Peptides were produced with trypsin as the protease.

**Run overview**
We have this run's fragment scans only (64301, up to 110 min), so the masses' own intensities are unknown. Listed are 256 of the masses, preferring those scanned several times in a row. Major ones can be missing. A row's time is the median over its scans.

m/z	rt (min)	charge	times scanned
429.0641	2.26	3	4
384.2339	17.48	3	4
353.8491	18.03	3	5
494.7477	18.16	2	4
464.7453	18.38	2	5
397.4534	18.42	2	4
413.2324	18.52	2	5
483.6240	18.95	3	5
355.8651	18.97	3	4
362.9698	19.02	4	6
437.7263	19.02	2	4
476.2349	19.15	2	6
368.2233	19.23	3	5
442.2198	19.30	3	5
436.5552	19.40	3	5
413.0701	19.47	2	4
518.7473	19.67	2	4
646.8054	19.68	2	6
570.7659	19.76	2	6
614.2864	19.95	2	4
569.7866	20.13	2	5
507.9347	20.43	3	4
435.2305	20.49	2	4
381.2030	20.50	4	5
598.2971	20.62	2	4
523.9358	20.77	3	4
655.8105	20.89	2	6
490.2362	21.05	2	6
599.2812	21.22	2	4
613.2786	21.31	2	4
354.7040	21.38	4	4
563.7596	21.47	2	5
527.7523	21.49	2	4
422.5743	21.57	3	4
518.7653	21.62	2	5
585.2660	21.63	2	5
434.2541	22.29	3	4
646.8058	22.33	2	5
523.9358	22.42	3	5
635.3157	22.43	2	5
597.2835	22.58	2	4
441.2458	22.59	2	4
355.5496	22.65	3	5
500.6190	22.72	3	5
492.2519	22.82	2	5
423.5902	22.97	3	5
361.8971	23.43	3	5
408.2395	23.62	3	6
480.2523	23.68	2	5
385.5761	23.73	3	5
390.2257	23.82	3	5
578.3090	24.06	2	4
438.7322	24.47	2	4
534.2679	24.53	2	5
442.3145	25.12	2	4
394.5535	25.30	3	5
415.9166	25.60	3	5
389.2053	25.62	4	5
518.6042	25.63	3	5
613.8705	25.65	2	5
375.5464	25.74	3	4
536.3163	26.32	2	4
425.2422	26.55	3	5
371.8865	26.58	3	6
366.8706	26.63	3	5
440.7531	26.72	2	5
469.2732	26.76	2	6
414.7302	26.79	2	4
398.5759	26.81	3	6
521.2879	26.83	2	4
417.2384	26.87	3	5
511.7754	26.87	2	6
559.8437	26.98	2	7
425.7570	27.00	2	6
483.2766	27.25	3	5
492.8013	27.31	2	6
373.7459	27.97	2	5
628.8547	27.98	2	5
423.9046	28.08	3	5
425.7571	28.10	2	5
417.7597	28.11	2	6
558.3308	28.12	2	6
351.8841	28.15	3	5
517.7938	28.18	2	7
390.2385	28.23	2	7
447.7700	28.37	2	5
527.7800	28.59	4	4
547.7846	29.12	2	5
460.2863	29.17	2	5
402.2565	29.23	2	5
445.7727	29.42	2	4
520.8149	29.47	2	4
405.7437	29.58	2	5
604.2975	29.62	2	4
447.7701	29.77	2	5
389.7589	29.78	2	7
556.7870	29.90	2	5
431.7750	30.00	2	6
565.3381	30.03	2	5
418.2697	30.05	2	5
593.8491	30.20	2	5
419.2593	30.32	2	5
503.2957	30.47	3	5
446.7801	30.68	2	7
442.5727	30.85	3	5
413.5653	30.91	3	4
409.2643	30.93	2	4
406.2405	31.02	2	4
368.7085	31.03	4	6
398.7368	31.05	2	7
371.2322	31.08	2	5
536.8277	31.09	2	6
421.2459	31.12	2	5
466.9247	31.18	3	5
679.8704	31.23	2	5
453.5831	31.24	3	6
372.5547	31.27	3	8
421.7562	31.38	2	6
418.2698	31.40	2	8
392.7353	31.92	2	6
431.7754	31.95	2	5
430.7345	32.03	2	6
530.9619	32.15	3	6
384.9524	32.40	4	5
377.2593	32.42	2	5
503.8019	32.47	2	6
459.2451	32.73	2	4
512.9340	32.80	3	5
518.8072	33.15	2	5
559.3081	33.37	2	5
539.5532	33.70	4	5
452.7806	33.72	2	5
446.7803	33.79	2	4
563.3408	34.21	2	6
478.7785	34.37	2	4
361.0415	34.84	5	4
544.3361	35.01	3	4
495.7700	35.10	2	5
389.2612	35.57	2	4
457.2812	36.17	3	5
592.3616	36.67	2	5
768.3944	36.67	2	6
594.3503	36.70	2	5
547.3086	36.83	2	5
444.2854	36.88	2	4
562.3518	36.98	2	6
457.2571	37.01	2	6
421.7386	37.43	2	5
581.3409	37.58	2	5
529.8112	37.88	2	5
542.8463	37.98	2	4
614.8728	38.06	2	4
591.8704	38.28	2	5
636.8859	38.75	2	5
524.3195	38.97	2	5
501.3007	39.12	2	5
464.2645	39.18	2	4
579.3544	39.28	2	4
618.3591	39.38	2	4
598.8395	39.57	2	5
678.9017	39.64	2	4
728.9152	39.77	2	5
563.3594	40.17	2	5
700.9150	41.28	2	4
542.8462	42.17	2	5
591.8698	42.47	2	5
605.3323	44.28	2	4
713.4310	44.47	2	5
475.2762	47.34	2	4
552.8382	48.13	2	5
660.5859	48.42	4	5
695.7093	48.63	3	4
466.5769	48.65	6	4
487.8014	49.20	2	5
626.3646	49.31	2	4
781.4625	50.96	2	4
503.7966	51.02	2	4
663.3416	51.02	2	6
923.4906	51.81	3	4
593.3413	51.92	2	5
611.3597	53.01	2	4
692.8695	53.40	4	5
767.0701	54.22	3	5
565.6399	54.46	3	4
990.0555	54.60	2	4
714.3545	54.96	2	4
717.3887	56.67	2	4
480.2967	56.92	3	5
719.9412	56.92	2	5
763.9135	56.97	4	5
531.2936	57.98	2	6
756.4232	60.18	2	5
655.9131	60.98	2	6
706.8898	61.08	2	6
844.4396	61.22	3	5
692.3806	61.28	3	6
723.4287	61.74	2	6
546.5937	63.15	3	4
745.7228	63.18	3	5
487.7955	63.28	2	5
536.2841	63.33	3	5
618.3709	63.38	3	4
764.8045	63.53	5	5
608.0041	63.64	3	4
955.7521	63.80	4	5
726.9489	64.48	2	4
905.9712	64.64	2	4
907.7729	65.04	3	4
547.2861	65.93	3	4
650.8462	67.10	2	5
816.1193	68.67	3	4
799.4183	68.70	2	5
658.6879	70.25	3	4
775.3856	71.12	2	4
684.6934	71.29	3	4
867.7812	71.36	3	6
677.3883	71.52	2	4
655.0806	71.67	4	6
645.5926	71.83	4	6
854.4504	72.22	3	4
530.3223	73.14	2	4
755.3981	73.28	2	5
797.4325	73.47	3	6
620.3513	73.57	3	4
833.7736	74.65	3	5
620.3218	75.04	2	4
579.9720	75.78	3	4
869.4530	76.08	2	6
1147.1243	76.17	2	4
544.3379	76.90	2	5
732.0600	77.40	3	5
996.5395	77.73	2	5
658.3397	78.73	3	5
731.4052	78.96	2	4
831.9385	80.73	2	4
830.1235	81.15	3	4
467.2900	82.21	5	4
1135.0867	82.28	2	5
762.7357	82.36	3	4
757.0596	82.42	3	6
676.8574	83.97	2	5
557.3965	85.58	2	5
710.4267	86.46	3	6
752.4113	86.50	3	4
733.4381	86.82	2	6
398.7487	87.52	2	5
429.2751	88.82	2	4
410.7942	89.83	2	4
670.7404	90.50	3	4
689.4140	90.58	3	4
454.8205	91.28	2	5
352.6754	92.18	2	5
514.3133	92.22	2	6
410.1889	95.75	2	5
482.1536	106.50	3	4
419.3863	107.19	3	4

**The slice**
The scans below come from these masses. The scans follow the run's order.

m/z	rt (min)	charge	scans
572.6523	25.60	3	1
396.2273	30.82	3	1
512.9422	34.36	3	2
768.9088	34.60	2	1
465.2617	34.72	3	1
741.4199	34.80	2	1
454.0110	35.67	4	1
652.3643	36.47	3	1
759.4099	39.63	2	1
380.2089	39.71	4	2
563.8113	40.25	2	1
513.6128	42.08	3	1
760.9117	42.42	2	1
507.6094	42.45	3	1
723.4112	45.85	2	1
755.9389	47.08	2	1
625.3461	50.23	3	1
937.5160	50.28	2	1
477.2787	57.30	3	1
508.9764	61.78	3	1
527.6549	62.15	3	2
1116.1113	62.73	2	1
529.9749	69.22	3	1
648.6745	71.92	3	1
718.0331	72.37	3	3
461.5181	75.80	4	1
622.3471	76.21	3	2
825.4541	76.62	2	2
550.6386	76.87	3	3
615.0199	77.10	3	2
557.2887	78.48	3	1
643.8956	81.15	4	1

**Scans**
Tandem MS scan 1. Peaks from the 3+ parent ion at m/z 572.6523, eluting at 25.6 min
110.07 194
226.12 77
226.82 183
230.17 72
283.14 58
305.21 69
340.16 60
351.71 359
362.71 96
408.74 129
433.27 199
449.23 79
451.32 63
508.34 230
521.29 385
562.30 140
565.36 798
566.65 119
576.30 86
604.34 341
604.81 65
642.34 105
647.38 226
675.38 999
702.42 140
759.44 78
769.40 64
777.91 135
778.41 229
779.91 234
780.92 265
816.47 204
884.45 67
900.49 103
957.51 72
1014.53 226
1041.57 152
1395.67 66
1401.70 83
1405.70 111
Proposed peptides:
#1 (tmtpro)-QGGGAPQGGHGGK(tmtpro), probability 99%
Fragment matches:
* 675.38 = b5
* 565.36 = y3
* 521.29 = y8++
* 351.71 = y4++
* 604.34 = b4
* 508.34 = y2
* 647.38 = a5
* 1014.53 = b9
* 816.47 = y6
* 433.27 = b1
* 110.07 = imm. H
* 1041.57 = y8
* 702.42 = y4
* 408.74 = y6++
* 566.65 = prec-H2O+++
* 642.34 = y12++
* 900.49 = b7
* 576.30 = b10++
* 759.44 = y5
* 226.12 = internal PQ
* 957.51 = b8
* 305.21 = intact tag
* 604.81 = b11++
* 451.32 = y1
* 340.16 = internal PQGG
* 283.14 = internal PQG

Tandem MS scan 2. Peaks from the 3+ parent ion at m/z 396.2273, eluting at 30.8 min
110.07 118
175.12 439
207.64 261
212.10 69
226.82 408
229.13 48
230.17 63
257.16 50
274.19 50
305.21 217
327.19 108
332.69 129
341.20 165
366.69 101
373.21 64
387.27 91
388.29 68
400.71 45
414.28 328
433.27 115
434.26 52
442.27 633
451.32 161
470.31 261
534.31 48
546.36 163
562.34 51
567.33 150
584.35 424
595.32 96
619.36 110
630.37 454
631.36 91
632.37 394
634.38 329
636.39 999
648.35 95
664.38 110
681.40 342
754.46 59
Proposed peptides:
#1 (tmtpro)-HPNM(ox)LVR, probability 99%
Fragment matches:
* 442.27 = b1
* 175.12 = y1
* 584.35 = y5-CH4SO
* 681.40 = y6-CH4SO
* 414.28 = a1
* 470.31 = y4-CH4SO
* 305.21 = intact tag
* 341.20 = y6-CH4SO++
* 110.07 = imm. H
* 327.19 = b3++
* 648.35 = y5
* 387.27 = y3
* 373.21 = y6++
* 257.16 = y2-NH3
* 274.19 = y2
* 534.31 = y4
* 400.71 = b4++

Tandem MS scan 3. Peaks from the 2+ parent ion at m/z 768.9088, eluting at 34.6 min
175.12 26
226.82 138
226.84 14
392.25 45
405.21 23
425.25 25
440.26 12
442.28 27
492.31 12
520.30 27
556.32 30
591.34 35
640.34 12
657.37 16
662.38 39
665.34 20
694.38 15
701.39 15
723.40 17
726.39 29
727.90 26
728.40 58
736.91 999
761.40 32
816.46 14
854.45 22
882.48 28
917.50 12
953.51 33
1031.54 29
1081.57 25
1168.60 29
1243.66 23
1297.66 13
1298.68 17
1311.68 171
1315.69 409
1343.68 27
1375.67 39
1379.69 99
Proposed peptides:
#1 (tmtpro)-SQAAM(ox)ATNPVAR, probability 90%
Fragment matches:
* 736.91 = prec-CH4SO++
* 728.40 = y7
* 392.25 = b1
* 662.38 = b4
* 591.34 = b3
* 953.51 = y10-CH4SO
* 556.32 = y5
* 1031.54 = b8-CH4SO
* 882.48 = y9-CH4SO
* 442.28 = y4
* 520.30 = b2
* 175.12 = y1
* 1081.57 = y11-CH4SO
* 425.25 = y4-NH3
* 657.37 = y6
* 816.46 = b6-CH4SO
* 917.50 = b7-CH4SO
* 492.31 = a2
* 640.34 = y6-NH3

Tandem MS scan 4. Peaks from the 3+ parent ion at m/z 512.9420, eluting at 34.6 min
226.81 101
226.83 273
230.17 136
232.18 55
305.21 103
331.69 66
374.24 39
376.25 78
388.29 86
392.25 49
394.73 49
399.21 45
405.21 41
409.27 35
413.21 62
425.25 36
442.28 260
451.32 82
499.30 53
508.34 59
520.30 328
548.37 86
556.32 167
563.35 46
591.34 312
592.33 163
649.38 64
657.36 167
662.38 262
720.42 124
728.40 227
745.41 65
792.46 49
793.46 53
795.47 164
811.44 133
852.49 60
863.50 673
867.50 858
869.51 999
The same neutral mass as scan 3, at another charge and at about the same time. Shared peaks include scan 3's b1, b2, b3, b4, y4, y5, y6 and y7.
Proposed peptides:
#1 (tmtpro)-SQAAM(ox)ATNPVAR, probability 99%
Fragment matches:
* 520.30 = b2
* 591.34 = b3
* 662.38 = b4
* 442.28 = y4
* 728.40 = y7
* 556.32 = y5
* 657.36 = y6
* 811.44 = y8-CH4SO
* 305.21 = intact tag
* 392.25 = b1
* 563.35 = a3
* 425.25 = y4-NH3

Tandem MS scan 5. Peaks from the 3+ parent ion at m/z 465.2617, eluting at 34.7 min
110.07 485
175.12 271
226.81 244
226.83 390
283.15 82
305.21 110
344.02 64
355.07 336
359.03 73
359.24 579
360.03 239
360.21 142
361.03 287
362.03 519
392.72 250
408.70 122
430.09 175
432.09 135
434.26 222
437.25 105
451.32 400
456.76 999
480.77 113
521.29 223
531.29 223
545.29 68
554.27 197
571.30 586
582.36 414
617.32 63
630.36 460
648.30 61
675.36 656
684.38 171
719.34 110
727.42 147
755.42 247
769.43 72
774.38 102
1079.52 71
Proposed peptides:
#1 (tmtpro)-ESPGHMK(tmtpro), probability 80%
#2 none of these, probability 20%
Fragment matches:
* 675.36 = b4
* 110.07 = imm. H
* 582.36 = y2
* 451.32 = y1
* 521.29 = b2
* 434.26 = b1
* 360.21 = y3++
* 480.77 = y6++
* 305.21 = intact tag
* 437.25 = y5++

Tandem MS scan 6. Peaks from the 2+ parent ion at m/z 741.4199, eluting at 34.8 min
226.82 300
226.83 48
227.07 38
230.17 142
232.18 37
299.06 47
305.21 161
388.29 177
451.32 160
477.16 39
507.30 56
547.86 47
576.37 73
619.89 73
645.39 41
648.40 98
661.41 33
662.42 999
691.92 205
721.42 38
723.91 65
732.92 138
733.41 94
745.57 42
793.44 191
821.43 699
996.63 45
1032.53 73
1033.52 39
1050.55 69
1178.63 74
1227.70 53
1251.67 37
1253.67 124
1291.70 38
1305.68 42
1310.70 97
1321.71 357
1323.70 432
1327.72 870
Proposed peptides: no confident match

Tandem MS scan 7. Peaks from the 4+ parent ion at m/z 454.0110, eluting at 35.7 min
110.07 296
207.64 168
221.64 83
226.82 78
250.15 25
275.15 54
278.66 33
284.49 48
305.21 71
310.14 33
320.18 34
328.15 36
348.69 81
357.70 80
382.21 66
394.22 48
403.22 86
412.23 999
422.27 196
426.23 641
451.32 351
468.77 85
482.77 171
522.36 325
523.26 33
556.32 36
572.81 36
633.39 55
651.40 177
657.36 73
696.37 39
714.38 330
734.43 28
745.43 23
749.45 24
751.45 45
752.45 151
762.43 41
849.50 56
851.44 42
Proposed peptides:
#1 (tmtpro)-HGGTGHLPTEAK(tmtpro), probability 99%
Fragment matches:
* 426.23 = b6++
* 451.32 = y1
* 714.38 = b5
* 522.36 = y2
* 110.07 = imm. H
* 651.40 = y3
* 482.77 = b7++
* 752.45 = y4
* 221.64 = b1++
* 348.69 = b5-H2O++
* 357.70 = b5++
* 657.36 = b4
* 305.21 = intact tag
* 849.50 = y5
* 633.39 = y3-H2O
* 284.49 = b6+++
* 851.44 = b6
* 696.37 = b5-H2O
* 572.81 = b9-H2O++
* 556.32 = b3
* 328.15 = internal PTE
* 320.18 = b4-H2O++
* 310.14 = internal PTE-H2O
* 278.66 = b3++
* 734.43 = y4-H2O
* 250.15 = b2++

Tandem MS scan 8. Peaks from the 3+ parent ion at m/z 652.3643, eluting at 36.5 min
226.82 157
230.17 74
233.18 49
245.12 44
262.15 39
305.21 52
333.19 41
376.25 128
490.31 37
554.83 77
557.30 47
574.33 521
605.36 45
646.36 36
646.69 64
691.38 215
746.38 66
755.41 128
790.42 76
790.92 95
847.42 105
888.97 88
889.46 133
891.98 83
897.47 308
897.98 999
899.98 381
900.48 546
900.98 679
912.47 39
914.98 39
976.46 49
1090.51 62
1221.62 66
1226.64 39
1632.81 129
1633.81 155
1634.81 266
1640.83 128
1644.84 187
Proposed peptides:
#1 (tmtpro)-AGK(tmtpro)NETGDQLASR, probability 99%
Fragment matches:
* 574.33 = y5
* 691.38 = b8++
* 755.41 = b9++
* 376.25 = b1
* 847.42 = y8
* 790.92 = y12++ isotope
* 554.83 = b5++
* 790.42 = y12++
* 746.38 = y7
* 646.69 = prec-NH3+++
* 1090.51 = y10
* 305.21 = intact tag
* 976.46 = y9
* 557.30 = y5-NH3
* 605.36 = b6++
* 245.12 = y2-NH3
* 333.19 = y3
* 262.15 = y2
* 490.31 = b4++
* 646.36 = prec-H2O+++

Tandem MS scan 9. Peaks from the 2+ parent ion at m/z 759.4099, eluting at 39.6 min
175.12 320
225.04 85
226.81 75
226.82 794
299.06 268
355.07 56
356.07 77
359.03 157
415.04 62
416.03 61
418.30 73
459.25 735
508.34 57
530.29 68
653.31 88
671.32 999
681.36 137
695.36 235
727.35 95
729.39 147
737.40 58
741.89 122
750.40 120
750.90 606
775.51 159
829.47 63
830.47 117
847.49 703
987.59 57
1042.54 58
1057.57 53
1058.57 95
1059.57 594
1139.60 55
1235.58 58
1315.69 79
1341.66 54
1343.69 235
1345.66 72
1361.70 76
Proposed peptides:
#1 (tmtpro)-LTGRDPDFHR, probability 90%
Fragment matches:
* 671.32 = y5
* 459.25 = y3
* 847.49 = b5
* 750.90 = prec-NH3++
* 1059.57 = b7
* 175.12 = y1
* 1343.69 = b9
* 750.40 = prec-H2O++
* 830.47 = b5-NH3
* 653.31 = y5-H2O
* 418.30 = b1
* 530.29 = b7++
* 1042.54 = b7-NH3

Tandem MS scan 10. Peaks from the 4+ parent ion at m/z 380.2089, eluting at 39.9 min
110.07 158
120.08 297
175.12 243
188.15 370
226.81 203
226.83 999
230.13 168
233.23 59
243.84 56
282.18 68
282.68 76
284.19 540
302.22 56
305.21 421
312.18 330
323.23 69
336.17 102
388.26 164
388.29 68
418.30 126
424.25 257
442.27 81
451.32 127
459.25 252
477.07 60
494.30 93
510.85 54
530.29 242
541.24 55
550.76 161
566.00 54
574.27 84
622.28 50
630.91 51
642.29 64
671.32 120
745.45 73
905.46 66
The same neutral mass as scan 9, at another charge and at about the same time. Recurring here: scan 9's b1, b7++, y1, y3 and y5.
Proposed peptides:
#1 (tmtpro)-LTGRDPDFHR, probability 99%
Fragment matches:
* 305.21 = intact tag
* 312.18 = y2
* 120.08 = imm. F
* 424.25 = b5++
* 459.25 = y3
* 175.12 = y1
* 530.29 = b7++
* 230.13 = y3++
* 550.76 = y9++
* 110.07 = imm. H
* 418.30 = b1
* 671.32 = y5
* 336.17 = y5++
* 574.27 = y4

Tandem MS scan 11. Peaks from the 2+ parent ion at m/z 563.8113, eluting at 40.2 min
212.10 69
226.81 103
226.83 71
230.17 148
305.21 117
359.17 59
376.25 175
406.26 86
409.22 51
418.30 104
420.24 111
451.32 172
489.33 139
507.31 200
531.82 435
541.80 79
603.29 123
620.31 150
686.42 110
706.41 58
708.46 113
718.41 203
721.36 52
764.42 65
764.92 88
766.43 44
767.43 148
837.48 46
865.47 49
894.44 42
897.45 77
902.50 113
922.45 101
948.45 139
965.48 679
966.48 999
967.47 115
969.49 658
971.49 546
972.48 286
Proposed peptides:
#1 (tmtpro)-TTPNFSR, probability 65%
#2 none of these, probability 35%
Fragment matches:
* 718.41 = b4
* 507.31 = b2
* 620.31 = y5
* 603.29 = y5-NH3
* 305.21 = intact tag
* 406.26 = b1
* 721.36 = y6
* 409.22 = y3
* 865.47 = b5
* 837.48 = a5

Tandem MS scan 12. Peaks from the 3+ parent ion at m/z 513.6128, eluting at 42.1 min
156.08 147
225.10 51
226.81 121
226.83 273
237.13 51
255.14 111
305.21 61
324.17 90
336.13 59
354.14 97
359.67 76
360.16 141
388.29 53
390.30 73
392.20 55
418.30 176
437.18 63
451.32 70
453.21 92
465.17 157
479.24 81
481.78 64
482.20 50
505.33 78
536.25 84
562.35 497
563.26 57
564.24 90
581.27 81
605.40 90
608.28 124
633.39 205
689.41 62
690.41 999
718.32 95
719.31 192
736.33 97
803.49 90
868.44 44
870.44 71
Proposed peptides:
#1 (tmtpro)-ISGAGIQESHVH, probability 99%
Fragment matches:
* 690.41 = b5
* 562.35 = b3
* 633.39 = b4
* 719.31 = y6-NH3
* 418.30 = b1
* 156.08 = y1
* 360.16 = y6-NH3++
* 608.28 = y5
* 255.14 = y2
* 736.33 = y6
* 354.14 = internal ESH
* 718.32 = y6-H2O
* 453.21 = internal ESHV
* 324.17 = internal SHV
* 605.40 = a4
* 803.49 = b6
* 479.24 = y4
* 505.33 = b2
* 359.67 = y6-H2O++
* 390.30 = a1
* 305.21 = intact tag
* 336.13 = internal ESH-H2O
* 392.20 = y3
* 237.13 = y2-H2O
* 225.10 = internal SH
* 482.20 = internal QESH

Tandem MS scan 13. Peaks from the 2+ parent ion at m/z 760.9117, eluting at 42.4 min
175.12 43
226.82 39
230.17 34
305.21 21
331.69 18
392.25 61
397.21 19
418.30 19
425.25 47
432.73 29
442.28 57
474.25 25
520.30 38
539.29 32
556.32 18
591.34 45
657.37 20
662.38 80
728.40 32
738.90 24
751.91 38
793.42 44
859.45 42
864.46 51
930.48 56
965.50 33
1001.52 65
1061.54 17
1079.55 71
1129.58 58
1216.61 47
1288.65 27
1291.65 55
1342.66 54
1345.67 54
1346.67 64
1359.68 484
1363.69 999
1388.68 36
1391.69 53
Against scan 3, this peptide measures about 15.99 Da lighter. Recurring here: that scan's b2, b3, b4, y1, y4, y5, y6 and y7.
Proposed peptides:
#1 (tmtpro)-SQAAMATNPVAR, probability 99%
Fragment matches:
* 662.38 = b4
* 1079.55 = b8
* 1001.52 = y10
* 392.25 = b1
* 1129.58 = y11
* 442.28 = y4
* 930.48 = y9
* 864.46 = b6
* 425.25 = y4-NH3
* 591.34 = b3
* 793.42 = b5
* 175.12 = y1
* 859.45 = y8
* 520.30 = b2
* 751.91 = prec-H2O++
* 965.50 = b7
* 728.40 = y7
* 539.29 = y5-NH3
* 305.21 = intact tag
* 657.37 = y6
* 556.32 = y5
* 1061.54 = b8-H2O

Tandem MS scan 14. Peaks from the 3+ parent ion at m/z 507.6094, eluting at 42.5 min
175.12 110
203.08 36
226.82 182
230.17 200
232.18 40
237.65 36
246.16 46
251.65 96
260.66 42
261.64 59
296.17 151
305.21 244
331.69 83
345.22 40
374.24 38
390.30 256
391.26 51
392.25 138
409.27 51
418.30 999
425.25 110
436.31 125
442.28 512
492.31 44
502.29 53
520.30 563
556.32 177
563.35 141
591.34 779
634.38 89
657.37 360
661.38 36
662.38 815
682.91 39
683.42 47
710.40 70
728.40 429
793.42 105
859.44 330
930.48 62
The same neutral mass as scan 13, at another charge and at about the same time. The peaks in common include scan 13's b5, y1, y4, y5, y6, y7, y8 and y9.
Proposed peptides:
#1 (tmtpro)-SQAAMATNPVAR, probability 99%
Fragment matches:
* 662.38 = b4
* 591.34 = b3
* 520.30 = b2
* 442.28 = y4
* 728.40 = y7
* 657.37 = y6
* 859.44 = y8
* 305.21 = intact tag
* 556.32 = y5
* 563.35 = a3
* 392.25 = b1
* 425.25 = y4-NH3
* 175.12 = y1
* 793.42 = b5
* 634.38 = a4
* 710.40 = y7-H2O
* 930.48 = y9
* 502.29 = b2-H2O
* 246.16 = y2
* 492.31 = a2
* 345.22 = y3
* 203.08 = internal AM

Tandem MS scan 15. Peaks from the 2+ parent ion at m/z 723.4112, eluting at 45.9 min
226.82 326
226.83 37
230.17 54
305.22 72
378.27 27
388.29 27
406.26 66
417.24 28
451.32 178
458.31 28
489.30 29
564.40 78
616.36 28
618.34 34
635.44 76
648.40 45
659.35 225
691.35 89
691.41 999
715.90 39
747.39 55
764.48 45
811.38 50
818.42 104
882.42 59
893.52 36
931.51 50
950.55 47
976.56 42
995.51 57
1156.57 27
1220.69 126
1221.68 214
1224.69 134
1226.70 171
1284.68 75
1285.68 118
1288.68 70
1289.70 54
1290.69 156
Proposed peptides:
#1 (tmtpro)-TM(ox)EEALK(tmtpro), probability 99%
Fragment matches:
* 691.41 = prec-CH4SO++
* 451.32 = y1
* 818.42 = b5-CH4SO
* 564.40 = y2
* 635.44 = y3
* 305.22 = intact tag
* 406.26 = b1
* 882.42 = b5
* 995.51 = b6
* 747.39 = b4-CH4SO
* 811.38 = b4
* 931.51 = b6-CH4SO
* 764.48 = y4
* 976.56 = y6-CH4SO
* 893.52 = y5
* 618.34 = b3-CH4SO
* 489.30 = b2-CH4SO
* 378.27 = a1

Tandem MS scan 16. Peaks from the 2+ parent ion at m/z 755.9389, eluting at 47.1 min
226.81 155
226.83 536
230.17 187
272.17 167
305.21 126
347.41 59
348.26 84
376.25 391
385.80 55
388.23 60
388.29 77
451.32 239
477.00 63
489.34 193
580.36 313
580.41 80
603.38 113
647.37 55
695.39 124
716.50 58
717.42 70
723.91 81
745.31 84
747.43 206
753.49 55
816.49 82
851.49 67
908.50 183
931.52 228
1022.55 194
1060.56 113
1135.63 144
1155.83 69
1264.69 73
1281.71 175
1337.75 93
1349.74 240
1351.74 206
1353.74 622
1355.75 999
Proposed peptides:
#1 (tmtpro)-AINGGVDEK(tmtpro), probability 99%
Fragment matches:
* 376.25 = b1
* 580.36 = y2
* 451.32 = y1
* 931.52 = b7
* 747.43 = prec-NH3++
* 1022.55 = y7
* 489.34 = b2
* 908.50 = y6
* 1135.63 = y8
* 305.21 = intact tag
* 695.39 = y3
* 1060.56 = b8
* 603.38 = b3
* 348.26 = a1
* 816.49 = b6
* 717.42 = b5

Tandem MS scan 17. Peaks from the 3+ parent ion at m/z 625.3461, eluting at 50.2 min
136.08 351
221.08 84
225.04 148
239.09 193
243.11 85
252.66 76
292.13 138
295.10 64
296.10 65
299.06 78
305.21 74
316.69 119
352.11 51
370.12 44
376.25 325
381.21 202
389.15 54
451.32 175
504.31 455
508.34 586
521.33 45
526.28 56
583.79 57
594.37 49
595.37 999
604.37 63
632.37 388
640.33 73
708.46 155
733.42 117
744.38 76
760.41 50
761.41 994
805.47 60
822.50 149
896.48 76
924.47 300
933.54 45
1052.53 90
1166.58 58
Proposed peptides:
#1 (tmtpro)-AQQEYQNLSGK(tmtpro), probability 99%
Fragment matches:
* 595.37 = y3
* 761.41 = b4
* 508.34 = y2
* 504.31 = b2
* 632.37 = b3
* 136.08 = imm. Y
* 376.25 = b1
* 924.47 = b5
* 451.32 = y1
* 708.46 = y4
* 822.50 = y5
* 292.13 = internal YQ
* 733.42 = a4
* 1052.53 = b6
* 243.11 = internal QN
* 744.38 = b4-NH3
* 896.48 = a5
* 305.21 = intact tag
* 604.37 = a3
* 805.47 = y5-NH3
* 1166.58 = b7
* 933.54 = y6-NH3

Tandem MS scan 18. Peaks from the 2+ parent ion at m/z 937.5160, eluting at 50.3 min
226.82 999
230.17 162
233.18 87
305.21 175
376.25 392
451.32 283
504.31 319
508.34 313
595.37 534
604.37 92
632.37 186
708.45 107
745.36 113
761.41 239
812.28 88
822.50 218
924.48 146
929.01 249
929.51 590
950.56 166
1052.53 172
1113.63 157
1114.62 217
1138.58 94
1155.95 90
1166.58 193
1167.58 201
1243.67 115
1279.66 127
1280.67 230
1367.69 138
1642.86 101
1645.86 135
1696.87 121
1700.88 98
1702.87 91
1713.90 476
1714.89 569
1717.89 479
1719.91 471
The same neutral mass as scan 17, at another charge and at about the same time. Recurring here: that scan's b5, b6, b7, y1, y2, y3, y4 and y5.
Proposed peptides:
#1 (tmtpro)-AQQEYQNLSGK(tmtpro), probability 99%
Fragment matches:
* 595.37 = y3
* 376.25 = b1
* 504.31 = b2
* 508.34 = y2
* 451.32 = y1
* 929.01 = prec-NH3++
* 761.41 = b4
* 822.50 = y5
* 1114.62 = y7 isotope
* 1167.58 = b7 isotope
* 1166.58 = b7
* 632.37 = b3
* 305.21 = intact tag
* 1052.53 = b6
* 950.56 = y6
* 1113.63 = y7
* 924.48 = b5
* 1279.66 = b8
* 708.45 = y4
* 1138.58 = a7
* 604.37 = a3

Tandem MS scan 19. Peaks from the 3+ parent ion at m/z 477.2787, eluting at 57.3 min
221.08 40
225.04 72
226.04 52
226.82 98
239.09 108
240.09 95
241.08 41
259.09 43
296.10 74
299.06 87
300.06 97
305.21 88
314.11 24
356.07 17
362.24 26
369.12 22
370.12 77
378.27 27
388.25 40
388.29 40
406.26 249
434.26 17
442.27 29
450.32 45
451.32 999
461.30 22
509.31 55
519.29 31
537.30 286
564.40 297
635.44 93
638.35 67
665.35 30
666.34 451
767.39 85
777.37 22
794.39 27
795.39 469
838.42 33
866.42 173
Compared with scan 15, this peptide measures about 15.99 Da lighter. Shared peaks include that scan's b1, y1, y2 and y3. Shifted by that mass: scan 15's b4 to 795.39, b5 to 866.42.
Proposed peptides:
#1 (tmtpro)-TMEEALK(tmtpro), probability 99%
Fragment matches:
* 451.32 = y1
* 795.39 = b4
* 666.34 = b3
* 564.40 = y2
* 537.30 = b2
* 406.26 = b1
* 866.42 = b5
* 635.44 = y3
* 305.21 = intact tag
* 767.39 = a4
* 638.35 = a3
* 509.31 = a2
* 259.09 = internal EE
* 241.08 = internal EE-H2O
* 838.42 = a5
* 519.29 = b2-H2O
* 378.27 = a1
* 777.37 = b4-H2O

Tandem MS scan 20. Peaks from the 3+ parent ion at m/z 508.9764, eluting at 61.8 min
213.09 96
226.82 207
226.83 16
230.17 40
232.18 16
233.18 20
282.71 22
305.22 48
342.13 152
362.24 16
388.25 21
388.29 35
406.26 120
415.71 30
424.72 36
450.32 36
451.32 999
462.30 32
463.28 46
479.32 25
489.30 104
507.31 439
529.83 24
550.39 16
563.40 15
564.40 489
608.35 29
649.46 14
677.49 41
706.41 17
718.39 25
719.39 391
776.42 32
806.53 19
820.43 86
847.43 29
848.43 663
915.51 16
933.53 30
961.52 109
Proposed peptides:
#1 (tmtpro)-TTPDELIK(tmtpro), probability 99%
Fragment matches:
* 451.32 = y1
* 848.43 = b5
* 564.40 = y2
* 507.31 = b2
* 719.39 = b4
* 342.13 = internal PDE
* 406.26 = b1
* 961.52 = b6
* 489.30 = b2-H2O
* 213.09 = internal PD
* 820.43 = a5
* 305.22 = intact tag
* 677.49 = y3
* 933.53 = a6
* 479.32 = a2
* 282.71 = y2++
* 806.53 = y4

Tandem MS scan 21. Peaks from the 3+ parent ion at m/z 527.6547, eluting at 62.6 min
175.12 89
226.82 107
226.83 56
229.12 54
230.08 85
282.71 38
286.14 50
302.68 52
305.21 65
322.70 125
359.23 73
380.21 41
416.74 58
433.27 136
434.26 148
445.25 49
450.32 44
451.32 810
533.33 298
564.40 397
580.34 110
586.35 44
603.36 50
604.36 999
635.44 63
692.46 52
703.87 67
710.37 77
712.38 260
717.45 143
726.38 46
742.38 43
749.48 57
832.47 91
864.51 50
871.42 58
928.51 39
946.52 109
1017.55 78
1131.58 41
Proposed peptides:
#1 (tmtpro)-EVAIN(deam)GGALK(tmtpro), probability 99%
Fragment matches:
* 604.36 = b3
* 451.32 = y1
* 564.40 = y2
* 533.33 = b2
* 434.26 = b1
* 717.45 = b4
* 946.52 = b7
* 832.47 = b5
* 230.08 = internal N(deam)GG
* 1017.55 = b8
* 305.21 = intact tag
* 635.44 = y3
* 749.48 = y5
* 229.12 = internal IN(deam)
* 692.46 = y4
* 864.51 = y6
* 286.14 = internal IN(deam)G
* 586.35 = b3-H2O
* 928.51 = b7-H2O
* 282.71 = y2++

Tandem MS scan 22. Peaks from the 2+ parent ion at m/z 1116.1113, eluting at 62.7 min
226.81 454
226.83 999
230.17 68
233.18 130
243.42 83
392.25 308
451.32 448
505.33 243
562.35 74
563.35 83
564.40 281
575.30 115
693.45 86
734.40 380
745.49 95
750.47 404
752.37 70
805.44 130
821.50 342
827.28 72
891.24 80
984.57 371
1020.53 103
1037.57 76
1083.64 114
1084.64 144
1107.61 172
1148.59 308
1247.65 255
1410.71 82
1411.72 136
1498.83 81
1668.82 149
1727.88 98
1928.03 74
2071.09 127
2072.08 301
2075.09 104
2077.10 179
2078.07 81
Proposed peptides:
#1 (tmtpro)-SIGGDASQQVYAGELK(tmtpro), probability 99%
Fragment matches:
* 451.32 = y1
* 750.47 = y4
* 734.40 = b5
* 984.57 = y6
* 821.50 = y5
* 1148.59 = b9
* 392.25 = b1
* 564.40 = y2
* 1247.65 = b10
* 505.33 = b2
* 1107.61 = prec-NH3++
* 1084.64 = y7 isotope
* 1411.72 = b11 isotope
* 805.44 = b6
* 1083.64 = y7
* 1020.53 = b8
* 693.45 = y3
* 1410.71 = b11
* 562.35 = b3

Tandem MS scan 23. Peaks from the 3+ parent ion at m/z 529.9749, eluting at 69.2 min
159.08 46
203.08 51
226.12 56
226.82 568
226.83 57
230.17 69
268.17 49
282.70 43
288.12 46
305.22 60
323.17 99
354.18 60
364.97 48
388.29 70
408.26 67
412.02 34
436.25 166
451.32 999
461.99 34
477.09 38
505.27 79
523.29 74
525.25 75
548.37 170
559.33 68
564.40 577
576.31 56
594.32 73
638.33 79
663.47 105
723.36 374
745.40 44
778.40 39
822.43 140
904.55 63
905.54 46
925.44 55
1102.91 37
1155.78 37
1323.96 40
Proposed peptides:
#1 MAPPQISAEVLK(tmtpro), probability 99%
Fragment matches:
* 451.32 = y1
* 564.40 = y2
* 436.25 = internal PPQI
* 663.47 = y3
* 323.17 = internal PPQ
* 638.33 = b6
* 525.25 = b5
* 523.29 = internal PPQIS
* 594.32 = internal PPQISA
* 305.22 = intact tag
* 226.12 = internal PQ
* 925.44 = b9
* 203.08 = b2
* 288.12 = internal SAE
* 159.08 = internal SA
* 282.70 = y2++

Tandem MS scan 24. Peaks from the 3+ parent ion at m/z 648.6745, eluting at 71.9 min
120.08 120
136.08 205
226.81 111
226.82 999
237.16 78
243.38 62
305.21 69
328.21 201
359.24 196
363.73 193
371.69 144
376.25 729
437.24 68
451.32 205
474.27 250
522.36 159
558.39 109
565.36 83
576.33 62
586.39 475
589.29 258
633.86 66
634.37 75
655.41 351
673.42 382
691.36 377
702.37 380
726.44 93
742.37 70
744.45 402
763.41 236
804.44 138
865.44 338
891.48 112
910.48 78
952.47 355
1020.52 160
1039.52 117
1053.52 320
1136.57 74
Proposed peptides:
#1 (tmtpro)-APISAM(ox)TSYIDDALR, probability 99%
Fragment matches:
* 376.25 = b1
* 586.39 = b3
* 744.45 = b5
* 673.42 = b4
* 702.37 = y6
* 952.47 = y8
* 655.41 = b4-H2O
* 865.44 = y7
* 1053.52 = y9
* 589.29 = y5
* 474.27 = y4
* 136.08 = imm. Y
* 359.24 = y3
* 558.39 = a3
* 726.44 = b5-H2O
* 305.21 = intact tag
Probably co-isolated: (tmtpro)-ESLEFEQAALAK(tmtpro)/3 at m/z 648.70, with y1 451.32, y2 522.36, b3 634.37, b4 763.41, b5 910.48, b6 1039.52

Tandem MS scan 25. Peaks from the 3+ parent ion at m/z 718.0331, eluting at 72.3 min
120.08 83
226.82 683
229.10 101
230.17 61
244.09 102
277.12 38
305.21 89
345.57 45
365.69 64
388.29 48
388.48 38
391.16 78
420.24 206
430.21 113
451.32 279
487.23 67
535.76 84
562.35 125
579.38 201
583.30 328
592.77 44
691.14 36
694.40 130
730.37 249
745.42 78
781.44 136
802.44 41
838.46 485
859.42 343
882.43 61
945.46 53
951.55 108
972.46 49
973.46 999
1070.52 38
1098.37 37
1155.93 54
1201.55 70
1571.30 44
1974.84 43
Proposed peptides:
#1 (tmtpro)-N(deam)YFENPMIGSDQK(tmtpro), probability 99%
Fragment matches:
* 973.46 = b5
* 838.46 = y5
* 859.42 = b4
* 583.30 = b2
* 451.32 = y1
* 730.37 = b3
* 420.24 = b1
* 579.38 = y2
* 781.44 = y4
* 694.40 = y3
* 562.35 = y2-NH3
* 951.55 = y6
* 244.09 = internal EN
* 229.10 = internal PM
* 305.21 = intact tag
* 120.08 = imm. F
* 391.16 = internal FEN
* 1201.55 = b7
* 1070.52 = b6
* 277.12 = internal FE

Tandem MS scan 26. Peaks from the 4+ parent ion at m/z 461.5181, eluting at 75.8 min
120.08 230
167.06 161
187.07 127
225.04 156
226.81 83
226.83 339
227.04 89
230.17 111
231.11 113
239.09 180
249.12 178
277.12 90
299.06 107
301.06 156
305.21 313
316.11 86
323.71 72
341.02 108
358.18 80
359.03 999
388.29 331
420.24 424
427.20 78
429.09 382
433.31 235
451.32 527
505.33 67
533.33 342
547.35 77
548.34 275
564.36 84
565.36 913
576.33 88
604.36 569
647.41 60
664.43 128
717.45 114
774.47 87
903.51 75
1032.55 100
Proposed peptides:
#1 (tmtpro)-DIALGEEFVNK(tmtpro), probability 99%
Fragment matches:
* 565.36 = y2
* 604.36 = b3
* 451.32 = y1
* 420.24 = b1
* 533.33 = b2
* 305.21 = intact tag
* 548.34 = y2-NH3
* 433.31 = y1-H2O
* 120.08 = imm. F
* 249.12 = internal EF-CO
* 664.43 = y3
* 187.07 = internal GE
* 717.45 = b4
* 1032.55 = b7
* 277.12 = internal EF
* 774.47 = b5
* 316.11 = internal GEE
* 547.35 = y2-H2O
* 903.51 = b6
* 505.33 = a2
* 647.41 = y3-NH3

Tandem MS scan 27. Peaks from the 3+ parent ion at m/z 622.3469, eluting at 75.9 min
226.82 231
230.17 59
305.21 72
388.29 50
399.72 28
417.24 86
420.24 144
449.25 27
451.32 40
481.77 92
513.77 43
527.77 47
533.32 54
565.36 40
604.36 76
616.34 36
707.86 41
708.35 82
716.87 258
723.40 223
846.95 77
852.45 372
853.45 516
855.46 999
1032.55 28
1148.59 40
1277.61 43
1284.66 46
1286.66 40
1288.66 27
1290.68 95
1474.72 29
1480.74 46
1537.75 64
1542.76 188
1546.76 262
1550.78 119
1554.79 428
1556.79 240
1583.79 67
Proposed peptides: unassigned

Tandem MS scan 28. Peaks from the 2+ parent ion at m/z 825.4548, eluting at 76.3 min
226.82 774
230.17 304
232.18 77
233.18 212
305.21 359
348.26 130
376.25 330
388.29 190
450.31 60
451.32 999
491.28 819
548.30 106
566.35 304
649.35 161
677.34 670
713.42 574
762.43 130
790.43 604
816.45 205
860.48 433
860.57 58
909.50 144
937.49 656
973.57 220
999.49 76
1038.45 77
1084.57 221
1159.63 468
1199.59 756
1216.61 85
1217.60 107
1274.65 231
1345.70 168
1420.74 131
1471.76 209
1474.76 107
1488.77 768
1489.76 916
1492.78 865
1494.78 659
Proposed peptides:
#1 (tmtpro)-ADGELFFDK(tmtpro), probability 99%
Fragment matches:
* 451.32 = y1
* 491.28 = b2
* 1199.59 = b8
* 677.34 = b4
* 937.49 = b6
* 790.43 = b5
* 713.42 = y3
* 1159.63 = y7
* 860.48 = y4
* 305.21 = intact tag
* 376.25 = b1
* 566.35 = y2
* 1274.65 = y8
* 1084.57 = b7
* 973.57 = y5
* 816.45 = prec-H2O++
* 649.35 = a4
* 909.50 = a6
* 348.26 = a1
* 762.43 = a5
* 548.30 = b3

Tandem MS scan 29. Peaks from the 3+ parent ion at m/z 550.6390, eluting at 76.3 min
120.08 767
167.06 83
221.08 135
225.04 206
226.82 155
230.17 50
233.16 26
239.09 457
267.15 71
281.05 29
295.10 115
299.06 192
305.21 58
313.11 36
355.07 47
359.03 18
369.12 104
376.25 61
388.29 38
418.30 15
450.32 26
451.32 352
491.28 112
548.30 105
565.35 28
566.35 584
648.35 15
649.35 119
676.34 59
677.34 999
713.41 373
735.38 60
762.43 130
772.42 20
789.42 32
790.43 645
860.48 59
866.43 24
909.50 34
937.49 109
Same neutral mass as scan 28, at another charge and at about the same time. Recurring here: that scan's b3, b4, b5, b6, y1, y2, y3 and y4.
Proposed peptides:
#1 (tmtpro)-ADGELFFDK(tmtpro), probability 99%
Fragment matches:
* 677.34 = b4
* 120.08 = imm. F
* 790.43 = b5
* 566.35 = y2
* 713.41 = y3
* 451.32 = y1
* 762.43 = a5
* 649.35 = a4
* 491.28 = b2
* 937.49 = b6
* 548.30 = b3
* 376.25 = b1
* 860.48 = y4
* 305.21 = intact tag
* 909.50 = a6
* 772.42 = b5-H2O

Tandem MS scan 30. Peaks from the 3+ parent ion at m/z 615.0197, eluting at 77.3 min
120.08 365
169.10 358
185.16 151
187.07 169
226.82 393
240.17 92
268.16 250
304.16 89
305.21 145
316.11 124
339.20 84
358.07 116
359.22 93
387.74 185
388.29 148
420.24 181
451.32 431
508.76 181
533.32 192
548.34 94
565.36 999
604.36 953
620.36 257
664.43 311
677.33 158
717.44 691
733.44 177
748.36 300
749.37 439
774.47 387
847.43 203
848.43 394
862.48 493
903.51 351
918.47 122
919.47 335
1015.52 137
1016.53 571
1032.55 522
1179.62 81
Same neutral mass as scan 26, at another charge, but 2 min later. Recurring here: scan 26's b3, b4, b5, b6, b7, y1, y2 and y3.
Proposed peptides:
#1 (tmtpro)-DIALGEEFVNK(tmtpro), probability 99%
Fragment matches:
* 565.36 = y2
* 604.36 = b3
* 717.44 = b4
* 1032.55 = b7
* 451.32 = y1
* 774.47 = b5
* 120.08 = imm. F
* 903.51 = b6
* 664.43 = y3
* 533.32 = b2
* 420.24 = b1
* 187.07 = internal GE
* 305.21 = intact tag
* 316.11 = internal GEE
* 548.34 = y2-NH3
* 1179.62 = b8

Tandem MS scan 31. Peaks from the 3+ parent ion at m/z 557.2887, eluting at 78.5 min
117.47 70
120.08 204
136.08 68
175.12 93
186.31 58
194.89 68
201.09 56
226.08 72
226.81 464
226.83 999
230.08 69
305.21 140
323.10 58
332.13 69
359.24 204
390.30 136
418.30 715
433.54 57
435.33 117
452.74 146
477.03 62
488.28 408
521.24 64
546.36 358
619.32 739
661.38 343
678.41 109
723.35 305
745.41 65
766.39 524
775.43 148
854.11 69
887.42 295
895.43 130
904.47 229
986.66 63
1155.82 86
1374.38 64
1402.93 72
Proposed peptides:
#1 (tmtpro)-LQDNEFMEALR, probability 99%
Fragment matches:
* 619.32 = y5
* 418.30 = b1
* 766.39 = y6
* 488.28 = y4
* 546.36 = b2
* 661.38 = b3
* 904.47 = b5
* 359.24 = y3
* 120.08 = imm. F
* 775.43 = b4
* 305.21 = intact tag
* 390.30 = a1
* 895.43 = y7
* 175.12 = y1
* 332.13 = internal MEA
* 230.08 = internal DN
* 201.09 = internal EA

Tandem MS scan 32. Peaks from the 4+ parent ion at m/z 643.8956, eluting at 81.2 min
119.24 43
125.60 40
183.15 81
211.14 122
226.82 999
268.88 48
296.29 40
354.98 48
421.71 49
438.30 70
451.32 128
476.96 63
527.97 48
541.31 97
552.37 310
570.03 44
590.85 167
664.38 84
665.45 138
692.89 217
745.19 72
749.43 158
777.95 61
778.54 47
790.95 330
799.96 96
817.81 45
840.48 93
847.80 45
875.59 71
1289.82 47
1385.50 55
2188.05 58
Proposed peptides:
#1 (tmtpro)-RLHQNQVFGLTVPLITK(tmtpro), probability 99%
Fragment matches:
* 790.95 = b11-H2O++
* 552.37 = y2
* 692.89 = b9++
* 590.85 = b7++
* 749.43 = b10++
* 665.45 = y3
* 451.32 = y1
* 211.14 = internal PL
* 541.31 = b6++
* 799.96 = b11++
* 840.48 = b12-H2O++
* 664.38 = b8++
* 183.15 = internal PL-CO
* 875.59 = y5
* 438.30 = y5++
* 778.54 = y4

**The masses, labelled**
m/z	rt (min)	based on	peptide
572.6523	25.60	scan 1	(tmtpro)-QGGGAPQGGHGGK(tmtpro)
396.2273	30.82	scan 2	(tmtpro)-HPNM(ox)LVR
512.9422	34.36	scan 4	(tmtpro)-SQAAM(ox)ATNPVAR
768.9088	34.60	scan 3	(tmtpro)-SQAAM(ox)ATNPVAR
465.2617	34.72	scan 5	(tmtpro)-ESPGHMK(tmtpro) (uncertain)
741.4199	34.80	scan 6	unassigned
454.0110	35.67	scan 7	(tmtpro)-HGGTGHLPTEAK(tmtpro)
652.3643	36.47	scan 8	(tmtpro)-AGK(tmtpro)NETGDQLASR
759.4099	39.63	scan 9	(tmtpro)-LTGRDPDFHR
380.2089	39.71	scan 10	(tmtpro)-LTGRDPDFHR
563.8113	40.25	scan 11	(tmtpro)-TTPNFSR (uncertain)
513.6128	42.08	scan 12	(tmtpro)-ISGAGIQESHVH
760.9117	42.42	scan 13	(tmtpro)-SQAAMATNPVAR
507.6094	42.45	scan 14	(tmtpro)-SQAAMATNPVAR
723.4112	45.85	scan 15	(tmtpro)-TM(ox)EEALK(tmtpro)
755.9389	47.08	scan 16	(tmtpro)-AINGGVDEK(tmtpro)
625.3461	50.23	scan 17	(tmtpro)-AQQEYQNLSGK(tmtpro)
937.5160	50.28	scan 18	(tmtpro)-AQQEYQNLSGK(tmtpro)
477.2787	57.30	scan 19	(tmtpro)-TMEEALK(tmtpro)
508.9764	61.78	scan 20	(tmtpro)-TTPDELIK(tmtpro)
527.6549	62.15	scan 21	(tmtpro)-EVAIN(deam)GGALK(tmtpro)
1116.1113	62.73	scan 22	(tmtpro)-SIGGDASQQVYAGELK(tmtpro)
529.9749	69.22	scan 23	MAPPQISAEVLK(tmtpro)
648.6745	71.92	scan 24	(tmtpro)-APISAM(ox)TSYIDDALR
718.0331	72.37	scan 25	(tmtpro)-N(deam)YFENPMIGSDQK(tmtpro)
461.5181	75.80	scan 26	(tmtpro)-DIALGEEFVNK(tmtpro)
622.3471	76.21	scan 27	unassigned
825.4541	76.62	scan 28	(tmtpro)-ADGELFFDK(tmtpro)
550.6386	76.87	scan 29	(tmtpro)-ADGELFFDK(tmtpro)
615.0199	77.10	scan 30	(tmtpro)-DIALGEEFVNK(tmtpro)
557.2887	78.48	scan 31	(tmtpro)-LQDNEFMEALR
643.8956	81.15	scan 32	(tmtpro)-RLHQNQVFGLTVPLITK(tmtpro)